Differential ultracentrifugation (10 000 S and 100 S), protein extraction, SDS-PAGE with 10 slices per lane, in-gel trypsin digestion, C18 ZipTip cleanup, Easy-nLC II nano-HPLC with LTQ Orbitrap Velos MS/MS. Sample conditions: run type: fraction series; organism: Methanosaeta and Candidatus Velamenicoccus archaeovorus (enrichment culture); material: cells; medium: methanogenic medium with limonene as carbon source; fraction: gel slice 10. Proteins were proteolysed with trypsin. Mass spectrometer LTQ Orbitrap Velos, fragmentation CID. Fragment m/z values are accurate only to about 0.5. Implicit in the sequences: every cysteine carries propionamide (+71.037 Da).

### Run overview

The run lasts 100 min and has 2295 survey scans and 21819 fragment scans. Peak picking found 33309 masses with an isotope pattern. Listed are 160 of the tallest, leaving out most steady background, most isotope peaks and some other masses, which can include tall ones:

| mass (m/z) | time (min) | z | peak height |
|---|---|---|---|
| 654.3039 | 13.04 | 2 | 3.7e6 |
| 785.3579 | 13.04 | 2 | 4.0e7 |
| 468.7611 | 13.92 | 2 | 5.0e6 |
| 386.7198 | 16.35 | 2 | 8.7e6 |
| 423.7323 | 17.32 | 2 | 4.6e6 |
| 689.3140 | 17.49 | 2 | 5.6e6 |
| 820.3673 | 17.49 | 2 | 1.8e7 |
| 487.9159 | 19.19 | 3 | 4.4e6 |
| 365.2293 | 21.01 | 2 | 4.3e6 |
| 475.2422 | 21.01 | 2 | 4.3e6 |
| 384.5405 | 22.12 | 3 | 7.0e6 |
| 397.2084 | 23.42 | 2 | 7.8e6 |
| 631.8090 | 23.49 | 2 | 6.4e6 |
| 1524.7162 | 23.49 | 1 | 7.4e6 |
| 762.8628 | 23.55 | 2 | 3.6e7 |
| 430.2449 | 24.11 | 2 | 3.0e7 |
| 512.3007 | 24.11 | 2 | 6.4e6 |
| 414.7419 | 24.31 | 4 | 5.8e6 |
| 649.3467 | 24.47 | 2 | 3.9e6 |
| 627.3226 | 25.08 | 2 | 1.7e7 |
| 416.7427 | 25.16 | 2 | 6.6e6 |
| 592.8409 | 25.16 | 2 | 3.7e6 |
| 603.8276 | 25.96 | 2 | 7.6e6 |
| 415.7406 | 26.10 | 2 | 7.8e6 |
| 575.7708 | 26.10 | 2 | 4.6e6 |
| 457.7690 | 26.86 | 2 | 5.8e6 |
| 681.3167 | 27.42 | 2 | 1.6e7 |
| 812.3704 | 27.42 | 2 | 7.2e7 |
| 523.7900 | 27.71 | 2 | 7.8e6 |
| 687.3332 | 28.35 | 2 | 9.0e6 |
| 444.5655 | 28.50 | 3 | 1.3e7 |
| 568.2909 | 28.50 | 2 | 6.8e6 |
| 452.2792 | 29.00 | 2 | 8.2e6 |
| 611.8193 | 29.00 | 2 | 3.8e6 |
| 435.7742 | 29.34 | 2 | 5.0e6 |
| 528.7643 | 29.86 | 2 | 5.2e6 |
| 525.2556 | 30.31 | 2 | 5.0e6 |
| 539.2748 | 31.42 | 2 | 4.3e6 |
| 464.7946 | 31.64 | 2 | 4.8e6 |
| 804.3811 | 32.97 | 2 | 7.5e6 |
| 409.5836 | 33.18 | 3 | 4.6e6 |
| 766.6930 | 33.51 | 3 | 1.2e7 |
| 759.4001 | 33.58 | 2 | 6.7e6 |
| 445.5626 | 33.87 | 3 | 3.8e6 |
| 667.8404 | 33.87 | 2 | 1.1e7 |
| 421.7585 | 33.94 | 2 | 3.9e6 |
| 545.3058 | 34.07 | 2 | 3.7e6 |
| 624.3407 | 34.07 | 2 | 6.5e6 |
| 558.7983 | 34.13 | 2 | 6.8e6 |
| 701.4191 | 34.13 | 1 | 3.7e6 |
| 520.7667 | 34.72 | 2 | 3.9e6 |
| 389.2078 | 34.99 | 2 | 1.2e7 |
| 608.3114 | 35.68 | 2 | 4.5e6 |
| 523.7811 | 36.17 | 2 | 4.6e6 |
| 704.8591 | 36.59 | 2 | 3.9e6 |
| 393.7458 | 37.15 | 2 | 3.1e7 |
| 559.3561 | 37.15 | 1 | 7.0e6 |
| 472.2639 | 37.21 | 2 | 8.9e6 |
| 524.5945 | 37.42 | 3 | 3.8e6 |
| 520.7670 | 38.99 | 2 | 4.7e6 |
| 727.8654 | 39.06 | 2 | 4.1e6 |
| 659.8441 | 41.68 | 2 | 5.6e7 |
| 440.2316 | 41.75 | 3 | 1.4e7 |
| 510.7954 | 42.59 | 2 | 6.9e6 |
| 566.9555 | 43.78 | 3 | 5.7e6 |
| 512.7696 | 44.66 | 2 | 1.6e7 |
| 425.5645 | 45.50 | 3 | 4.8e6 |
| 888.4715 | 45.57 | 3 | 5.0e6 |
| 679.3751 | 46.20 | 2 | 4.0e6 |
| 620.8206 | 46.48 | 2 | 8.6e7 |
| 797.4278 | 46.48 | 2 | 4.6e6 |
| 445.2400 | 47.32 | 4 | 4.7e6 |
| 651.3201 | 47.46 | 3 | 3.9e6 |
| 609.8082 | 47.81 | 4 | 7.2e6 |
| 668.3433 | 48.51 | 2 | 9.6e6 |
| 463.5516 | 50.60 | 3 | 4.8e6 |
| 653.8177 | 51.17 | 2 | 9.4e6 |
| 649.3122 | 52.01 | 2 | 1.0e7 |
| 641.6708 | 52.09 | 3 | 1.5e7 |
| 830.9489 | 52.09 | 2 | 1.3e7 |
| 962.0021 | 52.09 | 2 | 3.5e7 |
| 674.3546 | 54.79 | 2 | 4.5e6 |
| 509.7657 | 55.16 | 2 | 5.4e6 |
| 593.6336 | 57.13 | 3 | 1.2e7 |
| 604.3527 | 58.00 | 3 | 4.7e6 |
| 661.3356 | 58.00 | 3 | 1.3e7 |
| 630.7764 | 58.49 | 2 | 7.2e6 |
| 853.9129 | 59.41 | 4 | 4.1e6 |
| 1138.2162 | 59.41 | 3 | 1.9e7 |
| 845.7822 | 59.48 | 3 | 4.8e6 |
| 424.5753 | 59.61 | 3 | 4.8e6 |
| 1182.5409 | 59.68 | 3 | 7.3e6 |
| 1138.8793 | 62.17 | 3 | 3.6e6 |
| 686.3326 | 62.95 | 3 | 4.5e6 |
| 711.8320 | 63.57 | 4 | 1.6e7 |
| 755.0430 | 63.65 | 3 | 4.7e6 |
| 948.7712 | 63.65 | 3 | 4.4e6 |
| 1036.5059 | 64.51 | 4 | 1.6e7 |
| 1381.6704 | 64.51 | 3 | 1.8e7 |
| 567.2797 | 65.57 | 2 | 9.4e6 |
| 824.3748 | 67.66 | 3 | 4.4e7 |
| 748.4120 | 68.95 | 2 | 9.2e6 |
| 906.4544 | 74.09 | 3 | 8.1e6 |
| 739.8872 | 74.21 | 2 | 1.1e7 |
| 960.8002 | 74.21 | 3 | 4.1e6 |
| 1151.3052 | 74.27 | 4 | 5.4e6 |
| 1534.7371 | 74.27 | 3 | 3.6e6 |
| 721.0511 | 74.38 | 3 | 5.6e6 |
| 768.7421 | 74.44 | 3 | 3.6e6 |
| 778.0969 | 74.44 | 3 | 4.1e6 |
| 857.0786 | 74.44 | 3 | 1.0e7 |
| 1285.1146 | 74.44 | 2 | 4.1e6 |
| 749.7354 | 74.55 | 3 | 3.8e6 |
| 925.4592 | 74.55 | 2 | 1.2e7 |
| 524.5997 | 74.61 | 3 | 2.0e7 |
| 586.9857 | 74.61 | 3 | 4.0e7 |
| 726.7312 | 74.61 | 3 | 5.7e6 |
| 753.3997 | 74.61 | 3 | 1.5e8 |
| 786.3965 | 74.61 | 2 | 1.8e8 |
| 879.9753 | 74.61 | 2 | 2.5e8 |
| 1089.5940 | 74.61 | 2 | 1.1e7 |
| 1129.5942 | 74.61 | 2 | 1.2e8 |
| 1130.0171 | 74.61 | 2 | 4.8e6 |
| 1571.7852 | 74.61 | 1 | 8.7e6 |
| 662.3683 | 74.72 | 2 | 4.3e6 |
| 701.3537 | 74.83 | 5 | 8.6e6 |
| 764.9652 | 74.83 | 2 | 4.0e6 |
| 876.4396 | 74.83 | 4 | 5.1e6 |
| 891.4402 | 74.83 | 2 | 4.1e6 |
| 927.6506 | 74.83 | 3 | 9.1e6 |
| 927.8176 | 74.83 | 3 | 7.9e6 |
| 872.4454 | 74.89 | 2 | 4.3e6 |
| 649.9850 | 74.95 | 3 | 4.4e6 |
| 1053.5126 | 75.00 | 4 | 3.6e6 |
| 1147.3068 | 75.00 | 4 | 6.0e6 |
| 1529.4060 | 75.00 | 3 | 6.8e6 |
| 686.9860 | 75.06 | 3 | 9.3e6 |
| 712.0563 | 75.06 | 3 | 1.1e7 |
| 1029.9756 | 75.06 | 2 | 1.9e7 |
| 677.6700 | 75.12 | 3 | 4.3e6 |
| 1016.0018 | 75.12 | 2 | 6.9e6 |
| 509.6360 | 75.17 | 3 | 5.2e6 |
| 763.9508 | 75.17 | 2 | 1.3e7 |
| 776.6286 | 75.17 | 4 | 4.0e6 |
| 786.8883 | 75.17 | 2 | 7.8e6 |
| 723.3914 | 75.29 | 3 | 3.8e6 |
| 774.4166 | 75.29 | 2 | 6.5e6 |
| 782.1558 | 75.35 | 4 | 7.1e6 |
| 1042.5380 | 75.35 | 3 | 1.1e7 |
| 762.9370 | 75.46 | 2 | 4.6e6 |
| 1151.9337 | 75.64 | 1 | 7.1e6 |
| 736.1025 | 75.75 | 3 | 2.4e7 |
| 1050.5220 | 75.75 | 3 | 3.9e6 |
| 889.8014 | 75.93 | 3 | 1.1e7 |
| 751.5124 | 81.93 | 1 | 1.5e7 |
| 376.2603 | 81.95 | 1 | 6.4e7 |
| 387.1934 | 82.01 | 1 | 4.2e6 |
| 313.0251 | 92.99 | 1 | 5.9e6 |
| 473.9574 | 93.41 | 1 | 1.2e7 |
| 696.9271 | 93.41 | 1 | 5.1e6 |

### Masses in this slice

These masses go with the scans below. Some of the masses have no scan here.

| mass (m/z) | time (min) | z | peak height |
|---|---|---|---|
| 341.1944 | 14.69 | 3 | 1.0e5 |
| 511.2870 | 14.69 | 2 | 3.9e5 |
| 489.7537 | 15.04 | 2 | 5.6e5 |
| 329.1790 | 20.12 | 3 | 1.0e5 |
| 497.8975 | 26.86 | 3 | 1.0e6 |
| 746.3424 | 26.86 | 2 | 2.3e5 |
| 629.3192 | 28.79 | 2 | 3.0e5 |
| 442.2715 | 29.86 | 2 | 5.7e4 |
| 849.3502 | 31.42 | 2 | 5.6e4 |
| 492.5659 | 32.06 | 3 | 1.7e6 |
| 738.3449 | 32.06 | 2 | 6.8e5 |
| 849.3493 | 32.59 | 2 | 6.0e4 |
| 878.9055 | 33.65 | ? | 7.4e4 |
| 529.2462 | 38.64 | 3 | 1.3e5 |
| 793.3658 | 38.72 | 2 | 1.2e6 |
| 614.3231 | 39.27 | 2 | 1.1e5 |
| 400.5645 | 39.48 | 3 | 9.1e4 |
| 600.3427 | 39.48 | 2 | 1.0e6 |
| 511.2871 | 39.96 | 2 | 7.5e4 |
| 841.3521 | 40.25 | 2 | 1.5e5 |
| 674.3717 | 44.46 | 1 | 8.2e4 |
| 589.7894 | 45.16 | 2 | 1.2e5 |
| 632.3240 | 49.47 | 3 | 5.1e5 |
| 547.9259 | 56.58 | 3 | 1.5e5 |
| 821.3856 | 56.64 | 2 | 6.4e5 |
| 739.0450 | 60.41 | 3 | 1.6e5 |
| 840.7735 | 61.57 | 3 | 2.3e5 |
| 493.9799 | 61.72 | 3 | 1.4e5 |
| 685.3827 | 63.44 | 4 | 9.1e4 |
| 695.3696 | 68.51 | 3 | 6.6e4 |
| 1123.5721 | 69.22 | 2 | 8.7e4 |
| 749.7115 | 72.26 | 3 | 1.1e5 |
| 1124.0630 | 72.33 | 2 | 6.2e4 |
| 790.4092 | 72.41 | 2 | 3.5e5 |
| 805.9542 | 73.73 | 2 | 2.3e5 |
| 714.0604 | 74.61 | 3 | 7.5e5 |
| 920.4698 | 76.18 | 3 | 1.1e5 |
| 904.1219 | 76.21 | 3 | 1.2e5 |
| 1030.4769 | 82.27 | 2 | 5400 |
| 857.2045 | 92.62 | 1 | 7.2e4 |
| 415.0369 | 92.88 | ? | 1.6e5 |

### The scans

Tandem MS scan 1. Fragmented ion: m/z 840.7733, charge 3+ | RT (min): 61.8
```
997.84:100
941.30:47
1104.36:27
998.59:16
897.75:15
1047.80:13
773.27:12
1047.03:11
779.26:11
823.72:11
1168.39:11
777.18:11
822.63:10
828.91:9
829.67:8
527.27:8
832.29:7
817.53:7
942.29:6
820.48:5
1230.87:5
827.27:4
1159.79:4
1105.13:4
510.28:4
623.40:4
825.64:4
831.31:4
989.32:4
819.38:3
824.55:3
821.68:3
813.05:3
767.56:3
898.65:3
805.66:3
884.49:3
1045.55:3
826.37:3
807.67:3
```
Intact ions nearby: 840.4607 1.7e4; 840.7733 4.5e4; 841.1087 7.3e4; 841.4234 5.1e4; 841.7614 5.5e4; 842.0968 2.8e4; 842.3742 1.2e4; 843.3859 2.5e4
Candidate sequences:
* ANQNVLSLQGELTSTENKISFAR, 0.90
Explained peaks:
510.28: b5-NH3
527.27: b5
623.40: b6-NH3
773.27: y21-H2O+++
777.18: y14++
779.26: b15++ or y21+++
897.75: y16++
941.30: y17++
997.84: y18++
1047.03: y19++
1104.36: y20++
1168.39: y21++

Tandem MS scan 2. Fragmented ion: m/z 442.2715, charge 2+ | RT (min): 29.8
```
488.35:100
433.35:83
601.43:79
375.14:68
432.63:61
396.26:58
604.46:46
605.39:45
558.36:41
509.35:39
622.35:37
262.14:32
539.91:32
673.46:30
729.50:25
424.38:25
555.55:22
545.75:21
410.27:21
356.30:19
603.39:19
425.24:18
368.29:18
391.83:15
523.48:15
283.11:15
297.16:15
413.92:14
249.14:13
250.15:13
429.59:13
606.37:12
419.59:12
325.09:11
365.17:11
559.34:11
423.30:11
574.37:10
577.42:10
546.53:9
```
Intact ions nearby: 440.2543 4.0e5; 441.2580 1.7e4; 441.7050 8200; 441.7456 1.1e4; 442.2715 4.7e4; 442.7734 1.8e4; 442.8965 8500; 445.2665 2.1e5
Candidate sequences:
* GPQIILSR, 0.99
Explained peaks:
262.14: y2
283.11: b3
368.29: a4
375.14: y3
396.26: b4
413.92: y7++
433.35: prec-H2O++
488.35: y4
509.35: b5
601.43: y5
604.46: b6-H2O
622.35: b6
729.50: y6

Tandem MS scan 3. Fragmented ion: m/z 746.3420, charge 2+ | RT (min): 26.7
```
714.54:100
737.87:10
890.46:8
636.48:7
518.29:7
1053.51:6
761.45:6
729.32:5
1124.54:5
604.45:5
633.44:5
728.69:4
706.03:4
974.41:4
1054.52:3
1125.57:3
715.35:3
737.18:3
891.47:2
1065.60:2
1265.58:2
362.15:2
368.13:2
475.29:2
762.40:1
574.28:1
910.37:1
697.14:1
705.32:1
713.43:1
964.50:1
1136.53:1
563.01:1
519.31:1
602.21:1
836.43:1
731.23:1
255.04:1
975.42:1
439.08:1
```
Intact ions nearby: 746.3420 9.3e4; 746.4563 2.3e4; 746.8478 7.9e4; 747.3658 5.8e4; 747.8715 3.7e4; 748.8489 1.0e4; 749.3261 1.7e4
Candidate sequences:
* GYM[Oxidation]AYEKDTLER, 0.99
Explained peaks:
368.13: b3
518.29: y4
519.31: y4 isotope
602.21: b5
633.44: y5
636.48: y10++
731.23: b6
761.45: y6
762.40: y6 isotope
890.46: y7
891.47: y7 isotope
974.41: b8
975.42: b8 isotope
1053.51: y8
1054.52: y8 isotope
1124.54: y9
1125.57: y9 isotope

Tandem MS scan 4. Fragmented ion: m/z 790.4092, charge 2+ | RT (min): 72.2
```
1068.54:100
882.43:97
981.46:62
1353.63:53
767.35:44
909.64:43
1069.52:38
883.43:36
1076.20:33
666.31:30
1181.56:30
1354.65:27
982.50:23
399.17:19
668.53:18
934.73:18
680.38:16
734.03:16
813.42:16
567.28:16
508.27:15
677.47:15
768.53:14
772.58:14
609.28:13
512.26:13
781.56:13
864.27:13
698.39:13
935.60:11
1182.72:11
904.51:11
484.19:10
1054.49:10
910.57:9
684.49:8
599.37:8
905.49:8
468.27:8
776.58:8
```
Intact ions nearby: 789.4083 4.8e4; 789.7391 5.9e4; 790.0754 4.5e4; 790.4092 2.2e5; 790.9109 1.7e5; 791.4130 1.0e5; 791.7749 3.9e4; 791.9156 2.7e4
Candidate sequences:
* LIGDLSVDTGTWFR, 0.99
Explained peaks:
399.17: b4
508.27: y3
512.26: b5
599.37: b6
609.28: y4
666.31: y5
677.47: y12++
680.38: b7-H2O
698.39: b7
734.03: y13++
767.35: y6
768.53: y6 isotope
781.56: prec-H2O++
813.42: b8
882.43: y7
883.43: y7 isotope
981.46: y8
982.50: y8 isotope
1054.49: b11-H2O
1068.54: y9
1069.52: y9 isotope
1181.56: y10
1182.72: y10 isotope
1353.63: y12
1354.65: y12 isotope

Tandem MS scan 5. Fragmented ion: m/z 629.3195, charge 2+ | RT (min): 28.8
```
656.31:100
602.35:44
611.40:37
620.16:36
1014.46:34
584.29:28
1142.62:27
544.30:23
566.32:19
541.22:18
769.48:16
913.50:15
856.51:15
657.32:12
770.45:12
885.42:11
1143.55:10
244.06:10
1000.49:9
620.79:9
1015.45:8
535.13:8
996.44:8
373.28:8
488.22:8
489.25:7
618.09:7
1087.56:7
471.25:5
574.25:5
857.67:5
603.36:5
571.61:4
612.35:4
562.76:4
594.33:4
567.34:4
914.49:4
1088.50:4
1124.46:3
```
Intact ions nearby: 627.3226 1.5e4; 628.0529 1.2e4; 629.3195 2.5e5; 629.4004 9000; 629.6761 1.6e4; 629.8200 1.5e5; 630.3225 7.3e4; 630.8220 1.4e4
Candidate sequences:
* GLSSGSLPADEKP, 0.99
Explained peaks:
244.06: y2
373.28: y3
488.22: y4
489.25: b6
541.22: y5-H2O
544.30: y11++
574.25: a7
584.29: b7-H2O
602.35: b7
603.36: b7 isotope
620.16: prec-H2O++
656.31: y6
657.32: y6 isotope
769.48: y7
770.45: b9
856.51: y8
857.67: y8 isotope
885.42: b10
913.50: y9
914.49: y9 isotope
996.44: b11-H2O
1000.49: y10
1014.46: b11
1015.45: b11 isotope
1087.56: y11
1088.50: y11 isotope
1124.46: b12-H2O
1142.62: b12
1143.55: b12 isotope

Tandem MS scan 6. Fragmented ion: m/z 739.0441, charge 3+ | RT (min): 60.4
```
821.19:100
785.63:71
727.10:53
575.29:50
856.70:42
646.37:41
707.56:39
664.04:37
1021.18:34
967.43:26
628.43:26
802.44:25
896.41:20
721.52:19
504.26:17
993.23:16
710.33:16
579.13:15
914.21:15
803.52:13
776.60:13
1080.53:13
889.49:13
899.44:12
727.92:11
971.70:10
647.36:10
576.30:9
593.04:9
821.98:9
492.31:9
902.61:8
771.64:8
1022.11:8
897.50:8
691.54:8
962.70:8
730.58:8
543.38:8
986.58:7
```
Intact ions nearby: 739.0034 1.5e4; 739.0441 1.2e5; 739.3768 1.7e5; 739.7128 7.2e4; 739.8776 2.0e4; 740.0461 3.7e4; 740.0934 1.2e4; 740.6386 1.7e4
Candidate sequences:
* DVTEEGIKNVVAASGVAADDVR, 0.99
Explained peaks:
504.26: y4
543.38: b10++
575.29: y5
576.30: y5 isotope
593.04: b11++
628.43: b12++
646.37: y6
647.36: y6 isotope
664.04: b13++
707.56: b14++
727.10: b15-H2O++
776.60: b16-H2O++
785.63: b16++
802.44: y8
803.52: y8 isotope
821.19: b17++
856.70: b18++
889.49: y9
914.21: b19++
962.70: b20-H2O++
971.70: b20++
986.58: b9
1021.18: b21++

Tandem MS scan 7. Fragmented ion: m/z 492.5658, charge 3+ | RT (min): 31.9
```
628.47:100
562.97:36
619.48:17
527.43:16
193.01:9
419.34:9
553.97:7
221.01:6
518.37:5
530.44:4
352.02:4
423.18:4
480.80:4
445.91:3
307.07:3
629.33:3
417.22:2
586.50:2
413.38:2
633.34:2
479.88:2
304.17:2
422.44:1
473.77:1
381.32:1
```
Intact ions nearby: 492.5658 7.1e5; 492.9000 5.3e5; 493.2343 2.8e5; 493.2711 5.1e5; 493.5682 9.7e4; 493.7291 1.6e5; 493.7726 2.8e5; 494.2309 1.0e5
Candidate sequences:
* GYMAYEKDTLER, 0.99
Explained peaks:
193.01: a2
221.01: b2
304.17: y2
417.22: y3
419.34: y10+++
423.18: b4
445.91: y7++
527.43: y8++
530.44: b9++
562.97: y9++
619.48: y10-H2O++
628.47: y10++
633.34: y5

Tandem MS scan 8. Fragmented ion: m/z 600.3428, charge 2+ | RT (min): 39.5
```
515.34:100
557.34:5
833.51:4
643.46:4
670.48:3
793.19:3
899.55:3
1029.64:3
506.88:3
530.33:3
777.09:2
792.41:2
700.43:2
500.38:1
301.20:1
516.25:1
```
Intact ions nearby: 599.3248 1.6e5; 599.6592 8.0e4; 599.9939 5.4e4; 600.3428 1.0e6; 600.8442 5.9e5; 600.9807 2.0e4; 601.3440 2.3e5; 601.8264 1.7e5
Candidate sequences:
* GIPVYIGAQGPK, 0.99
Explained peaks:
301.20: y3
500.38: y5
515.34: y10++
530.33: b5
557.34: y6
643.46: b6
670.48: y7
700.43: b7
833.51: y8
899.55: b9
1029.64: y10

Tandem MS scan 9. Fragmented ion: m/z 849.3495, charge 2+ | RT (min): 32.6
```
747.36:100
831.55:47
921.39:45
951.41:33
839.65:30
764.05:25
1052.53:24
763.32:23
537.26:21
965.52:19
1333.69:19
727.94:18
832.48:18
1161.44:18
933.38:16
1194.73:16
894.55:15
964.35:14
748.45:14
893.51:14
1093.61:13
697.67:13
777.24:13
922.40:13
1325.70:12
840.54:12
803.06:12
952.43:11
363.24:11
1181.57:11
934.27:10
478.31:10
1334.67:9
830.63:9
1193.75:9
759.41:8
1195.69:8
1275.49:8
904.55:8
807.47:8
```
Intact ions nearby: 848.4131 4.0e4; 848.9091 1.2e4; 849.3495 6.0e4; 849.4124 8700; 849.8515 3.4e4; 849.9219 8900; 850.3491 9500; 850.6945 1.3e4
Candidate sequences:
* DQEGSEMCPINTM[Oxidation]R, 0.99
Explained peaks:
537.26: y4
727.94: y12++
747.36: y6
748.45: y6 isotope
777.24: b7
904.55: y7-NH3
921.39: y7
922.40: y7 isotope
933.38: b8-H2O
951.41: b8
952.43: b8 isotope
1052.53: y8
1161.44: b10
1181.57: y9
1275.49: b11
1325.70: y11

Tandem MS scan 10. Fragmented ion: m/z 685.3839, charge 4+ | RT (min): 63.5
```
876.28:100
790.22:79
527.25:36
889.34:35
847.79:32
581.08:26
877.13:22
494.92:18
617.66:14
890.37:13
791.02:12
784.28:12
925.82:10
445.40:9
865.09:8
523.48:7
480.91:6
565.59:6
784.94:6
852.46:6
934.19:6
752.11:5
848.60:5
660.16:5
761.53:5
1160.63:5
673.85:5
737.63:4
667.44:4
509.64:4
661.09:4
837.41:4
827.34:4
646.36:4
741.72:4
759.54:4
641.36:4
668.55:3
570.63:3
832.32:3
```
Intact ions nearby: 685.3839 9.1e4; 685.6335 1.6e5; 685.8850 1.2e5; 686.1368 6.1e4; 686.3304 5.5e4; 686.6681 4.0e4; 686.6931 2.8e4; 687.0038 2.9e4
Candidate sequences:
* YHAIYLGAVGDPDVKPGIIETGVLLK, 0.99
Explained peaks:
445.40: b8++
494.92: b9++ or y14+++
523.48: b10++
527.25: y15+++
581.08: b11++
617.66: y18+++
741.72: y14++
759.54: y7
761.53: b6
790.22: y15++
847.79: y16++
876.28: y17++
889.34: b8
890.37: b8 isotope
925.82: y18++
934.19: b18++
1160.63: b11

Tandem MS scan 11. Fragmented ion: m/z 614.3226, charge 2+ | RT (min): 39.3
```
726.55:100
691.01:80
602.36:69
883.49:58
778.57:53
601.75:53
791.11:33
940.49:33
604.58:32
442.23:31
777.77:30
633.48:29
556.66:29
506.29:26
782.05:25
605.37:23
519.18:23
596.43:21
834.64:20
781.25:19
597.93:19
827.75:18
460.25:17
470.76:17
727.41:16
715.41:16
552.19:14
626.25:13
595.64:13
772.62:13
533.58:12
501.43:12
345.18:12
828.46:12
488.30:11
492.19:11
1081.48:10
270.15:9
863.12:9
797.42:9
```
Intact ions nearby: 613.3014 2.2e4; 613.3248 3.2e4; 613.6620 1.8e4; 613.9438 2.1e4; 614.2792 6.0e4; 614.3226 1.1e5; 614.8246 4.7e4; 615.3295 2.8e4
Candidate sequences:
* DTAGPAINPMIK, 0.99
Explained peaks:
270.15: b3-H2O
345.18: b4
442.23: b5
470.76: y9++
488.30: y4
506.29: y10++
602.36: y5
626.25: b7
715.41: y6
883.49: y8
940.49: y9
1081.48: b11

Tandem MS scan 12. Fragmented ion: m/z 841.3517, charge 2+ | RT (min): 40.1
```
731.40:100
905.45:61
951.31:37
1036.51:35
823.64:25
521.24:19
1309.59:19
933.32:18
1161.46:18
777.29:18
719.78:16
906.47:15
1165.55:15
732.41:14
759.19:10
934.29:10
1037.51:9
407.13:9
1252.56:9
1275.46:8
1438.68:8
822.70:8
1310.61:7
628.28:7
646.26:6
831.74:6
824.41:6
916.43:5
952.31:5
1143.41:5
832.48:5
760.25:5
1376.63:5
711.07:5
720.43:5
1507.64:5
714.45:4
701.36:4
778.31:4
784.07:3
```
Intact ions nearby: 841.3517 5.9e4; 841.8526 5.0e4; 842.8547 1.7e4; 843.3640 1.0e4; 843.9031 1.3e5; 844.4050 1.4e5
Against scan 9, this peptide measures about 16.00 Da lighter. Recurring here: scan 9's b7, b8, b10 and b11. Shifted by that mass: scan 9's y4 to 521.24, y6 to 731.40, y7 to 905.45, y8 to 1036.51, y9 to 1165.55.
Candidate sequences:
* DQEGSEMCPINTMR, 0.99
Explained peaks:
407.13: y3
521.24: y4
628.28: b6-H2O
646.26: b6
714.45: y6-NH3
719.78: y12++
731.40: y6
732.41: y6 isotope
759.19: b7-H2O
777.29: b7
778.31: b7 isotope
784.07: y13++
832.48: prec-H2O++
905.45: y7
906.47: y7 isotope
933.32: b8-H2O
951.31: b8
952.31: b8 isotope
1036.51: y8
1037.51: y8 isotope
1143.41: b10-H2O
1161.46: b10
1165.55: y9
1252.56: y10
1275.46: b11
1309.59: y11
1310.61: y11 isotope
1376.63: b12
1438.68: y12
1507.64: b13

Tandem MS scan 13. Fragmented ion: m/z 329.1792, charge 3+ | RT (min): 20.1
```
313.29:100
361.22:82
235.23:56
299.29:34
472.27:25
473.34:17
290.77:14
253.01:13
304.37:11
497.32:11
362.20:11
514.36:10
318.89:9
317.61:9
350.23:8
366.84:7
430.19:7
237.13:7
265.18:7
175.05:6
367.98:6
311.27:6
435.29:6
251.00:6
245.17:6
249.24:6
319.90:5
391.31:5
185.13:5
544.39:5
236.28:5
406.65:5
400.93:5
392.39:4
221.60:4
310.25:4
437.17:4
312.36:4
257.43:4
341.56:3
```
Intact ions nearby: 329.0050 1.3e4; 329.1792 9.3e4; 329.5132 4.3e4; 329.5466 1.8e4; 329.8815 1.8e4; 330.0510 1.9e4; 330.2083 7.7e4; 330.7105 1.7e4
Candidate sequences:
* VHIFQGER, 0.99
Explained peaks:
175.05: y1
237.13: b2
245.17: y4++
249.24: b4++
304.37: b5-H2O++ or y2
313.29: b5++
318.89: y5++
350.23: b3
361.22: y3
362.20: y3 isotope
472.27: y4-NH3
497.32: b4

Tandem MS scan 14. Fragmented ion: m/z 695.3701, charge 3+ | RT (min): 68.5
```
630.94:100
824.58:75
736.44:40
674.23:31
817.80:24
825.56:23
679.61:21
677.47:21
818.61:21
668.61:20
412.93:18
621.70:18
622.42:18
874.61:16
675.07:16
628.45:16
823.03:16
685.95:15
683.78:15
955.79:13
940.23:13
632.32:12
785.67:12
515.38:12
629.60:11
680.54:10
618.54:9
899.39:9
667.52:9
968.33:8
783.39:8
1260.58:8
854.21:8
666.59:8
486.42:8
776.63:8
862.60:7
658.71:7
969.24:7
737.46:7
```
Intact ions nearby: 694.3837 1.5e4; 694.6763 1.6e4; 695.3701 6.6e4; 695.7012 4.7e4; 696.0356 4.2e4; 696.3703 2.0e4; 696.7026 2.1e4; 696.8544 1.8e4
Candidate sequences:
* LRIEWADDNM[Oxidation]PVLNLIR, 0.99
Explained peaks:
412.93: y7++
486.42: y8++
515.38: y4
628.45: y5
630.94: b10++
658.71: y11++
679.61: b11++
776.63: b13-H2O++
785.67: b13++
824.58: y7
825.56: y7 isotope
955.79: b16++
1260.58: b10

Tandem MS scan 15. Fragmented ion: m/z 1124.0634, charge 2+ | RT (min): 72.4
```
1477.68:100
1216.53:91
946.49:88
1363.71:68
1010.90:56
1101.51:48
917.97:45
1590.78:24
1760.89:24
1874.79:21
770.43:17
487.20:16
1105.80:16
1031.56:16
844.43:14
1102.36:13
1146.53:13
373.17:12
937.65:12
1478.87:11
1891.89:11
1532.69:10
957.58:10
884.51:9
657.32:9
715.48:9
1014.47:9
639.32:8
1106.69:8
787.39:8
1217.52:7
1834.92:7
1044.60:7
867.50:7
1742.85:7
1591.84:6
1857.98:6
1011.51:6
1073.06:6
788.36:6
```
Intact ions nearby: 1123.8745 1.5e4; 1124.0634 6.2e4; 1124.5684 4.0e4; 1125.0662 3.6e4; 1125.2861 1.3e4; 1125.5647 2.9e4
Candidate sequences:
* IIEGPFLNFN[Deamidated]GSIEEVNPEK, 0.99
Explained peaks:
373.17: y3
487.20: y4
639.32: b6-H2O
657.32: b6
715.48: y6
770.43: b7
844.43: y7
867.50: b8-NH3
884.51: b8
917.97: y16++
937.65: y17-H2O++
946.49: y17++
957.58: y8
1010.90: y18++
1014.47: b9-NH3
1031.56: b9
1044.60: y9
1101.51: y10
1102.36: y10 isotope
1146.53: b10
1216.53: y11
1217.52: y11 isotope
1363.71: y12
1477.68: y13
1478.87: y13 isotope
1532.69: b14
1590.78: y14
1591.84: y14 isotope
1742.85: b16-H2O
1760.89: b16
1834.92: y16
1857.98: b17-NH3
1874.79: b17 or y17-NH3
1891.89: y17

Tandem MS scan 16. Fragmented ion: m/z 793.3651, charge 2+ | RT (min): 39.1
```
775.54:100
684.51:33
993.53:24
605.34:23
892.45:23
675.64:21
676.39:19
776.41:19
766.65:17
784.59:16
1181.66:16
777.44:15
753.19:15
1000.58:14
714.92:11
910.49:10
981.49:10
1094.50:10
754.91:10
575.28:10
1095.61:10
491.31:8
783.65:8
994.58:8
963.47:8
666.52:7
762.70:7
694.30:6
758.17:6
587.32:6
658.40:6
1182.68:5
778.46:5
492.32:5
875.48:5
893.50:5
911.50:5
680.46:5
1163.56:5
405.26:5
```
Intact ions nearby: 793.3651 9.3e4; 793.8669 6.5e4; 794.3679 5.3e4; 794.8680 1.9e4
Candidate sequences:
* AFWSTTDTANTNTR, 0.99
Explained peaks:
405.26: b3
491.31: y4
492.32: b4
575.28: b5-H2O
587.32: y5-H2O
605.34: y5
658.40: y6-H2O
666.52: a6
676.39: y6 or b6-H2O
684.51: y12++
694.30: b6
758.17: y13++
777.44: y7
778.46: y7 isotope
784.59: prec-H2O++
875.48: y8-NH3
892.45: y8
893.50: y8 isotope
910.49: b8
911.50: b8 isotope
963.47: b9-H2O
981.49: b9
993.53: y9
994.58: y9 isotope
1094.50: y10
1163.56: y11-H2O
1181.66: y11
1182.68: y11 isotope

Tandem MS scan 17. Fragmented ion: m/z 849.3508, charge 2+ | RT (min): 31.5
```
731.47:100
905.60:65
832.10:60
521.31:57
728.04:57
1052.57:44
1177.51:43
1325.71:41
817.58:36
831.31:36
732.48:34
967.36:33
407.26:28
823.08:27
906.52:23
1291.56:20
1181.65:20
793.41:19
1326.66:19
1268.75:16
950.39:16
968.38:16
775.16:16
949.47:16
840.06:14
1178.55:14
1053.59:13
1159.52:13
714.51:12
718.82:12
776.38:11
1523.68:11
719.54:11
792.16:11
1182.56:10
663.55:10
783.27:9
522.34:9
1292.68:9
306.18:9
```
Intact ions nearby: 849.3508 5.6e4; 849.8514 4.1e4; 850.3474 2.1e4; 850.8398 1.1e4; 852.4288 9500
The same precursor as scan 9. A modification may sit on another residue here, which would move the fragments between the two sites. Recurring here: that scan's y8, y9, y11 and y12++.
Candidate sequences:
* DQEGSEM[Oxidation]CPINTMR, 0.99
Explained peaks:
306.18: y2
407.26: y3
521.31: y4
522.34: y4 isotope
663.55: y11++
714.51: y6-NH3
728.04: y12++
731.47: y6
732.48: y6 isotope
792.16: y13++
793.41: b7
905.60: y7
906.52: y7 isotope
949.47: b8-H2O
950.39: b8-NH3
967.36: b8
968.38: b8 isotope
1052.57: y8
1053.59: y8 isotope
1159.52: b10-H2O
1177.51: b10
1178.55: b10 isotope
1181.65: y9
1182.56: y9 isotope
1268.75: y10
1291.56: b11
1292.68: b11 isotope
1325.71: y11
1326.66: y11 isotope
1523.68: b13

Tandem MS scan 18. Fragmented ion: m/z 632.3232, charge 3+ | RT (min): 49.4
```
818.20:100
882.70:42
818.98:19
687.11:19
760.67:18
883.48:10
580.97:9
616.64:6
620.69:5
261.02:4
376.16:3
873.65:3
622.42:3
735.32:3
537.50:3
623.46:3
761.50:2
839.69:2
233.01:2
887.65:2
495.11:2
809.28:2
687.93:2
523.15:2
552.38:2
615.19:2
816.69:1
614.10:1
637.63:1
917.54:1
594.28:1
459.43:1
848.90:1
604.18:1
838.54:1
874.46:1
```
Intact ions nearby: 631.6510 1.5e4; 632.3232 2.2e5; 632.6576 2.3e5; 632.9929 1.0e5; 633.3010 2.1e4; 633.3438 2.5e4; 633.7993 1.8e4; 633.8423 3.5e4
Candidate sequences:
* MEDFVISGVTLNKNEAK, 0.99
Explained peaks:
233.01: a2
261.02: b2
376.16: b3
537.50: y10++
580.97: y11++
622.42: b5
687.11: y13++
735.32: b6
760.67: y14++
818.20: y15++
839.69: b15++
873.65: y16-H2O++
882.70: y16++

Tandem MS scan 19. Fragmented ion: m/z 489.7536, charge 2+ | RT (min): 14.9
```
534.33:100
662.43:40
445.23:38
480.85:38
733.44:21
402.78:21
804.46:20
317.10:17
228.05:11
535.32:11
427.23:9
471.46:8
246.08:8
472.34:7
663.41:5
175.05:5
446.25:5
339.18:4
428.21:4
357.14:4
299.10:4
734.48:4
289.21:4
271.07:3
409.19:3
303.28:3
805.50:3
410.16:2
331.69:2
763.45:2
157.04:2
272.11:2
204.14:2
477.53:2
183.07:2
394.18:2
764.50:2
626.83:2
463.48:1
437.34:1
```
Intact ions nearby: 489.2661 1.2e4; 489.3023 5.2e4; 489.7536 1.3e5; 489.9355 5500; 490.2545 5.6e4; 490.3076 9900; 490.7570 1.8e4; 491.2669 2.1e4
Candidate sequences:
* SSAAQPYVR, 0.99
Explained peaks:
157.04: b2-H2O
228.05: b3-H2O
246.08: b3
289.21: a4
299.10: b4-H2O
317.10: b4
331.69: y5++
402.78: y7++
427.23: b5-H2O
437.34: y3
445.23: b5
480.85: prec-H2O++
534.33: y4
535.32: y4 isotope
662.43: y5
663.41: y5 isotope
733.44: y6
734.48: y6 isotope
804.46: y7 or b8

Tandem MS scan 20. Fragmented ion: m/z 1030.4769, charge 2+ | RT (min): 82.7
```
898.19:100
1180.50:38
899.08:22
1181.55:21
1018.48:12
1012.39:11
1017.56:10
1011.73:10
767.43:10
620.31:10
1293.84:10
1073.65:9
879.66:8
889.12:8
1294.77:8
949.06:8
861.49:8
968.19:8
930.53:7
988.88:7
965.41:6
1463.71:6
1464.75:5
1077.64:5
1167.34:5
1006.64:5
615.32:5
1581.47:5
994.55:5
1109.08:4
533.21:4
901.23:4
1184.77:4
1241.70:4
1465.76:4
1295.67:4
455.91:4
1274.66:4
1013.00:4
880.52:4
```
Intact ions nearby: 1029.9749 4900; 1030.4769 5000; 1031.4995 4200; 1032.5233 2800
Candidate sequences: none found

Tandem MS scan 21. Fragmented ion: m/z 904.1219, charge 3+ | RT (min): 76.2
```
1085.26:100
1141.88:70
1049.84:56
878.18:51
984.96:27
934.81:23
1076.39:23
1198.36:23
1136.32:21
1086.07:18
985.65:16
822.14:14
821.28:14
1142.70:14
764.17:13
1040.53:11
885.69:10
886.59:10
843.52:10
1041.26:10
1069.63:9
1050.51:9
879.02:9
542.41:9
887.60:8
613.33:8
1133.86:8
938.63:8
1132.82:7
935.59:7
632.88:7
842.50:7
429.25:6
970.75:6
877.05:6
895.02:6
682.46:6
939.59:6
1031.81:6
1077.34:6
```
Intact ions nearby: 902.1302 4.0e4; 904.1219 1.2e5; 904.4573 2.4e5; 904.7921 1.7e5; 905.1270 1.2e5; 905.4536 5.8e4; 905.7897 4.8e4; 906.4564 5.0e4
Candidate sequences:
* DAELLAETIIDYVDDDRGTGFIIR, 0.90
Explained peaks:
429.25: b4
542.41: b5
613.33: b6
632.88: y11++
682.46: y12++
764.17: y13++
842.50: y22+++
843.52: b8
878.18: y15++
934.81: y16++
938.63: b9-H2O
984.96: y17++
1049.84: y18++
1069.63: b10
1085.26: y19++
1141.88: y20++
1198.36: y21++

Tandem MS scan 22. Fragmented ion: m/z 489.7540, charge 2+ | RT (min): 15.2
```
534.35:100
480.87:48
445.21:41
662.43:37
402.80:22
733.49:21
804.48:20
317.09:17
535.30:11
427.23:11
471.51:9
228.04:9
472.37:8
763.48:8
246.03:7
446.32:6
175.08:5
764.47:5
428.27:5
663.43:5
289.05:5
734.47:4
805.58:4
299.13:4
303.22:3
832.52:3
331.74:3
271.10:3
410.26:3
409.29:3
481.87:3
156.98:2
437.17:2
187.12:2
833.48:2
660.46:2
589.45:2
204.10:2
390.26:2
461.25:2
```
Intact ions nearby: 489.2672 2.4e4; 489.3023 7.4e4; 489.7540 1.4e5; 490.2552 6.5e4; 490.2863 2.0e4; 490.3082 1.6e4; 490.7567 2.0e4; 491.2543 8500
The same precursor as scan 19 and at about the same time. Recurring here: scan 19's b3, b4, b5, y4, y5, y5++, y6 and y7++.
Candidate sequences:
* SSAAQPYVR, 0.99
Explained peaks:
228.04: b3-H2O
246.03: b3
299.13: b4-H2O
317.09: b4
331.74: y5++
402.80: y7++
427.23: b5-H2O
445.21: b5
480.87: prec-H2O++
534.35: y4
535.30: y4 isotope
662.43: y5
663.43: y5 isotope
733.49: y6
734.47: y6 isotope
804.48: y7 or b8

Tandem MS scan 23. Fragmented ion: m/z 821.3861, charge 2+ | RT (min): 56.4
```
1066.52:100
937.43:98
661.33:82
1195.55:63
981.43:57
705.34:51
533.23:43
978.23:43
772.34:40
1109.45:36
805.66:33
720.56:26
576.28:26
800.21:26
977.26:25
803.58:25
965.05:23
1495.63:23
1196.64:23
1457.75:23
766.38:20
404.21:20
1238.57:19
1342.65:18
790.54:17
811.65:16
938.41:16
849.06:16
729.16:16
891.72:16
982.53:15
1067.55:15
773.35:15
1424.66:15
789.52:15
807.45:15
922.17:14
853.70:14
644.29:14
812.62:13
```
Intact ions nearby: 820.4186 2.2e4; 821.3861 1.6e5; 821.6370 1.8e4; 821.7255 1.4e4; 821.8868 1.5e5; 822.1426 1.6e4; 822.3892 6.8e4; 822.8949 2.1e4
Candidate sequences:
* LADFEELYQEDAAK, 0.99
Explained peaks:
404.21: y4
533.23: y5
576.28: b5
644.29: y6-NH3
661.33: y6
705.34: b6
720.56: y12-H2O++
807.45: y7-NH3
937.43: y8
938.41: y8 isotope
981.43: b8
982.53: b8 isotope
1066.52: y9
1067.55: y9 isotope
1109.45: b9
1195.55: y10
1196.64: y10 isotope
1238.57: b10
1342.65: y11
1424.66: b12
1457.75: y12
1495.63: b13

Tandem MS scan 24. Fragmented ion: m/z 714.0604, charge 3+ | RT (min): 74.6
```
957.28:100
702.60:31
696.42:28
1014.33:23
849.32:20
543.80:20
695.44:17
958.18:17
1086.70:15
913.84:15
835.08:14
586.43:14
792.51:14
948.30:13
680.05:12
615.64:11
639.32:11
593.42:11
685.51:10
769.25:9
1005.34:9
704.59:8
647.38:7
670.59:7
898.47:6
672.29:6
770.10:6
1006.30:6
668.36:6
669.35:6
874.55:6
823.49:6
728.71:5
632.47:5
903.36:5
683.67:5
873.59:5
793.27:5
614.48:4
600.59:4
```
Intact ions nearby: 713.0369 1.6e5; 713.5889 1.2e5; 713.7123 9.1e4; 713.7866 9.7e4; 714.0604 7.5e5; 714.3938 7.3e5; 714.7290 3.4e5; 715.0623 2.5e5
Candidate sequences:
* INSELQLIIDKATDPWGVK, 0.99
Explained peaks:
586.43: y5
615.64: y11++
668.36: b6-NH3
685.51: b6
728.71: y13++
792.51: y14++
849.32: y15++
873.59: y8
913.84: y16++
948.30: b17++ or y17-H2O++
957.28: y17++
1014.33: y18++

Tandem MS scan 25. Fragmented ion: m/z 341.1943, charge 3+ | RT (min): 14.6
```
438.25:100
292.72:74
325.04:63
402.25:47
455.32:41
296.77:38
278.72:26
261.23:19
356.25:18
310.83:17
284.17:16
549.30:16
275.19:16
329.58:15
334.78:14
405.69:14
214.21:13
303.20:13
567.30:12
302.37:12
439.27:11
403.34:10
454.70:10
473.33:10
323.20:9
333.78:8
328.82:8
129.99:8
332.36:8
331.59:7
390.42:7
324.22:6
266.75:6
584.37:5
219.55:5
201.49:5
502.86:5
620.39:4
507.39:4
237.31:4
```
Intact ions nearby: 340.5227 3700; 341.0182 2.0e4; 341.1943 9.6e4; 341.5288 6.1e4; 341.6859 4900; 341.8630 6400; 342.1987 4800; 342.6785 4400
Candidate sequences:
* KLNVEYQK, 0.98
Explained peaks:
214.21: a2
275.19: y2
292.72: b5++
333.78: y5++
356.25: b3
438.25: y3
439.27: y3 isotope
455.32: b4
549.30: y4-H2O
567.30: y4
584.37: b5

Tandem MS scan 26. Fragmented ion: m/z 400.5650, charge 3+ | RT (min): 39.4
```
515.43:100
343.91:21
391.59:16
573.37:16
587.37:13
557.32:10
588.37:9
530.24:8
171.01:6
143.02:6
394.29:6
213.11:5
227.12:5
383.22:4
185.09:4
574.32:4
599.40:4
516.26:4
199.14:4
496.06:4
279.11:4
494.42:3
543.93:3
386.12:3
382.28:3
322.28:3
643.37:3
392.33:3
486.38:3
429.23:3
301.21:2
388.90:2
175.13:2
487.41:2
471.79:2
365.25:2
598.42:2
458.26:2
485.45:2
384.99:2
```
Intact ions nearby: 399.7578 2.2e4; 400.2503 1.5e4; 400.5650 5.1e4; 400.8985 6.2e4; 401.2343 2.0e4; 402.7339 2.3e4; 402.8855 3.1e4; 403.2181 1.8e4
The same neutral mass as scan 8, in a different charge state and at about the same time. Recurring here: scan 8's b5, b6, y3, y6 and y10++.
Candidate sequences:
* GIPVYIGAQGPK, 0.90
Explained peaks:
171.01: b2
279.11: y6++
301.21: y3
429.23: y4
515.43: y10++
530.24: b5
557.32: y6
643.37: b6

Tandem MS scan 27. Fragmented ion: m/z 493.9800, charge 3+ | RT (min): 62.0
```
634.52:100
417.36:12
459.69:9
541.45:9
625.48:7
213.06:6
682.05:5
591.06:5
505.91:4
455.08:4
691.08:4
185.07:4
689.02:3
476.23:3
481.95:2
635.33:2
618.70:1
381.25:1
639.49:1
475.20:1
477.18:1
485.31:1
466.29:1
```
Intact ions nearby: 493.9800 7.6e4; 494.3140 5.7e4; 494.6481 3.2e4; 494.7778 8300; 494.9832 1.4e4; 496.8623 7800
Candidate sequences:
* VLSVAPLLAEAIKR, 0.90
Explained peaks:
185.07: a2
213.06: b2
417.36: y12-H2O+++
505.91: y9++
541.45: y10++
591.06: y11++
625.48: y12-H2O++
634.52: y12++
682.05: y13-H2O++
691.08: y13++

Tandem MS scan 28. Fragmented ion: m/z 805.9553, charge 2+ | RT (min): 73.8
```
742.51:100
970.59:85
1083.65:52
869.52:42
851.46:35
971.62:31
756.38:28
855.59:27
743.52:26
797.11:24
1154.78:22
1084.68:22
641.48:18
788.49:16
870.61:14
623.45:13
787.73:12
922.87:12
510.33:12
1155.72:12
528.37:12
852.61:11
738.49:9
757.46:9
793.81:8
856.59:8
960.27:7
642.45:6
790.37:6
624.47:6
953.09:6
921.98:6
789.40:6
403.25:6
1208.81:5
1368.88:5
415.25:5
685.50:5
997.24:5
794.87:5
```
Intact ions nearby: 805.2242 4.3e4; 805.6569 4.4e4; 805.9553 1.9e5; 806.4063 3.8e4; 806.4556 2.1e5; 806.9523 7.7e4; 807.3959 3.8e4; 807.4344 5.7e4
Candidate sequences:
* IETLAIDIPEIDLR, 0.99
Explained peaks:
403.25: y3
510.33: b5-H2O
528.37: b5
623.45: b6-H2O
641.48: b6
642.45: b6 isotope
738.49: b7-H2O
742.51: y6
743.52: y6 isotope
756.38: b7
757.46: b7 isotope
797.11: prec-H2O++
851.46: b8-H2O
852.61: b8-H2O isotope
855.59: y7
856.59: y7 isotope
869.52: b8
870.61: b8 isotope
970.59: y8
971.62: y8 isotope
1083.65: y9
1084.68: y9 isotope
1154.78: y10
1155.72: y10 isotope
1208.81: b11
1368.88: y12

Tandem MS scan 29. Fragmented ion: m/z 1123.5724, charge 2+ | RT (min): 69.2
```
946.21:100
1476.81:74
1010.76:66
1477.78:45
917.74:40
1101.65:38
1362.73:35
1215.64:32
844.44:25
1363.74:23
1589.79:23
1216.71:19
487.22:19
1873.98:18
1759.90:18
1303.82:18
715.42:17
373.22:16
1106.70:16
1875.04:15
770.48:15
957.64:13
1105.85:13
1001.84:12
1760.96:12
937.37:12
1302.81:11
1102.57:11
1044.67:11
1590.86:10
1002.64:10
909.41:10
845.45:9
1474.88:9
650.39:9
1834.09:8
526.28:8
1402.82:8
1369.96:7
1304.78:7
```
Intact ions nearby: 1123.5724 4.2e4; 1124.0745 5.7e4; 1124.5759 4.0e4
Relative to scan 15, this peptide measures about 0.98 Da lighter. Shared peaks include scan 15's y6, y7, y8, y9, y10, y16++, y17++ and y18++.
Candidate sequences:
* IIEGPFLNFNGSIEEVNPEK, 0.99
Explained peaks:
373.22: y3
487.22: y4
715.42: y6
770.48: b7
844.44: y7
845.45: y7 isotope
917.74: y16++
946.21: y17++
957.64: y8
1010.76: y18++
1044.67: y9
1101.65: y10
1102.57: y10 isotope
1215.64: y11
1216.71: y11 isotope
1362.73: y12
1363.74: y12 isotope
1402.82: b13
1476.81: y13
1477.78: y13 isotope
1589.79: y14
1590.86: y14 isotope
1759.90: b16
1760.96: b16 isotope
1834.09: y16
1873.98: b17
1875.04: b17 isotope

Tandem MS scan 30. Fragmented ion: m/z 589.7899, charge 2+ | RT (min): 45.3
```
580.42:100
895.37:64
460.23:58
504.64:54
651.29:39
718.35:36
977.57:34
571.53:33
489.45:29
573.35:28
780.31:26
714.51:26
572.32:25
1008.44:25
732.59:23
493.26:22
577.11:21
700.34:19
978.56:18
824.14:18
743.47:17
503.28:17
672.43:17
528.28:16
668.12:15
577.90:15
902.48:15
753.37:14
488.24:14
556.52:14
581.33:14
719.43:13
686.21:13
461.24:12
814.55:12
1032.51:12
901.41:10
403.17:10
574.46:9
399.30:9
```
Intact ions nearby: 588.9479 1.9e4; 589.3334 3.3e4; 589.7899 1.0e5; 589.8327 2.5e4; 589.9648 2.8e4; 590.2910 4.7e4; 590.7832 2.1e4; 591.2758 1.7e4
Candidate sequences:
* GLLDEASSQMK, 0.99
Explained peaks:
399.30: b4
493.26: y4
504.64: y9++
528.28: b5
651.29: y6
686.21: b7
780.31: y7
895.37: y8
901.41: b9
1008.44: y9
1032.51: b10

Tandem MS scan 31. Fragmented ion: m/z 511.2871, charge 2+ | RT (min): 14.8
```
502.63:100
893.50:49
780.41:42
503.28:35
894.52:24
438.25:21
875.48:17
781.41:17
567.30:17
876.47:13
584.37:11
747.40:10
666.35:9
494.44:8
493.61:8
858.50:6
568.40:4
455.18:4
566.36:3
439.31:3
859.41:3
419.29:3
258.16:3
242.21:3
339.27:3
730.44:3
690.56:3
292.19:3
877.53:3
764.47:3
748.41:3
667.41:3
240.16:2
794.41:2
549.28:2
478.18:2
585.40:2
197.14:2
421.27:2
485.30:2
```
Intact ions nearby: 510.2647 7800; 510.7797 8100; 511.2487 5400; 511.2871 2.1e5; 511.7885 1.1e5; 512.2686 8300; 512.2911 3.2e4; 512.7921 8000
The same neutral mass as scan 25, at another charge and at about the same time. Recurring here: that scan's b4, b5, y3 and y4.
Candidate sequences:
* KLNVEYQK, 0.99
Explained peaks:
242.21: b2
258.16: y2-NH3
339.27: b3-NH3
421.27: y3-NH3
438.25: y3
439.31: y3 isotope
455.18: b4
502.63: prec-H2O++
549.28: y4-H2O
566.36: b5-H2O
567.30: y4
568.40: y4 isotope
584.37: b5
585.40: b5 isotope
666.35: y5
667.41: y5 isotope
730.44: b6-NH3
747.40: b6
748.41: b6 isotope
780.41: y6
781.41: y6 isotope
858.50: b7-NH3
859.41: b7-NH3 isotope
875.48: b7
893.50: y7
894.52: y7 isotope

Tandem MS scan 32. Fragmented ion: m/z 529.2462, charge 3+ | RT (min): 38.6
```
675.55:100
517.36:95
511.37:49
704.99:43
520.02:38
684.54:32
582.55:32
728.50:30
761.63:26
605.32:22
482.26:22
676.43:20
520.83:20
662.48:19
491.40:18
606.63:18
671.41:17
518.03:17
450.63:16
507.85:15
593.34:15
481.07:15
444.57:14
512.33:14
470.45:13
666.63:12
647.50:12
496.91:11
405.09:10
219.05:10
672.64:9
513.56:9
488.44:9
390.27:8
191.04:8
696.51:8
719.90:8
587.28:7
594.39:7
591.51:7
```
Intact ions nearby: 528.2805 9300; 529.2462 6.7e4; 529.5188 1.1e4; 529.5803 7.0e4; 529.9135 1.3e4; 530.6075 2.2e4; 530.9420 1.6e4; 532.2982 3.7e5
Candidate sequences:
* AFWSTTDTANTNTR, 0.99
Explained peaks:
219.05: b2
390.27: y3
405.09: b3 or b7++
491.40: y4 or b9++
582.55: y11-H2O++
587.28: y5-H2O
591.51: y11++
593.34: b5
594.39: b5 isotope
605.32: y5
675.55: y12-H2O++
684.54: y12++

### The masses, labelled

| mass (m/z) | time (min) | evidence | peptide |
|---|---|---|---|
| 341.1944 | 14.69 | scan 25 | KLNVEYQK |
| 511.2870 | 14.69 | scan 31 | KLNVEYQK |
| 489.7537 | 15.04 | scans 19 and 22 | SSAAQPYVR |
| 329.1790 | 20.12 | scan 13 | VHIFQGER |
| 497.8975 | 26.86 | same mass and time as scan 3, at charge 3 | GYM[Oxidation]AYEKDTLER |
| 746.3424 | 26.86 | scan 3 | GYM[Oxidation]AYEKDTLER |
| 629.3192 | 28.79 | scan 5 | GLSSGSLPADEKP |
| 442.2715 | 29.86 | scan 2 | GPQIILSR |
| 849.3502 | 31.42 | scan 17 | DQEGSEM[Oxidation]CPINTMR |
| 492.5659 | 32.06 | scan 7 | GYMAYEKDTLER |
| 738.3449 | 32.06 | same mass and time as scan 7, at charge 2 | GYMAYEKDTLER |
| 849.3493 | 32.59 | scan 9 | DQEGSEMCPINTM[Oxidation]R |
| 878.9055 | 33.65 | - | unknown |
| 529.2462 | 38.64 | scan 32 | AFWSTTDTANTNTR |
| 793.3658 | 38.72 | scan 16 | AFWSTTDTANTNTR |
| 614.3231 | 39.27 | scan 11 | DTAGPAINPMIK |
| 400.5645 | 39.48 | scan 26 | GIPVYIGAQGPK |
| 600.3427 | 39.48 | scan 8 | GIPVYIGAQGPK |
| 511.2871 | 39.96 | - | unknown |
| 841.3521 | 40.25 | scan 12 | DQEGSEMCPINTMR |
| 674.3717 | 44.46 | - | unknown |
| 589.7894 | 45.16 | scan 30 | GLLDEASSQMK |
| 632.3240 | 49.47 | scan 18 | MEDFVISGVTLNKNEAK |
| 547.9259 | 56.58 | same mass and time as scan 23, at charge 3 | LADFEELYQEDAAK |
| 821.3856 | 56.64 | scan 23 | LADFEELYQEDAAK |
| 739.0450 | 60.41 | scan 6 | DVTEEGIKNVVAASGVAADDVR |
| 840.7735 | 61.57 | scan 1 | ANQNVLSLQGELTSTENKISFAR |
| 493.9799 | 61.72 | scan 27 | VLSVAPLLAEAIKR |
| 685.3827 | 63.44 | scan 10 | YHAIYLGAVGDPDVKPGIIETGVLLK |
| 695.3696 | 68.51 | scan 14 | LRIEWADDNM[Oxidation]PVLNLIR |
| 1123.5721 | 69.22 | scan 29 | IIEGPFLNFNGSIEEVNPEK |
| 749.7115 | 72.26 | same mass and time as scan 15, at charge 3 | IIEGPFLNFN[Deamidated]GSIEEVNPEK |
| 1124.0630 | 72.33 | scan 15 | IIEGPFLNFN[Deamidated]GSIEEVNPEK |
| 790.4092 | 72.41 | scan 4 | LIGDLSVDTGTWFR |
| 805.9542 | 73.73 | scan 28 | IETLAIDIPEIDLR |
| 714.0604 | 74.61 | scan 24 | INSELQLIIDKATDPWGVK |
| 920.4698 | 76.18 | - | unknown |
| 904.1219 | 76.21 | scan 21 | DAELLAETIIDYVDDDRGTGFIIR |
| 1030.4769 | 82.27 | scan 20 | unknown |
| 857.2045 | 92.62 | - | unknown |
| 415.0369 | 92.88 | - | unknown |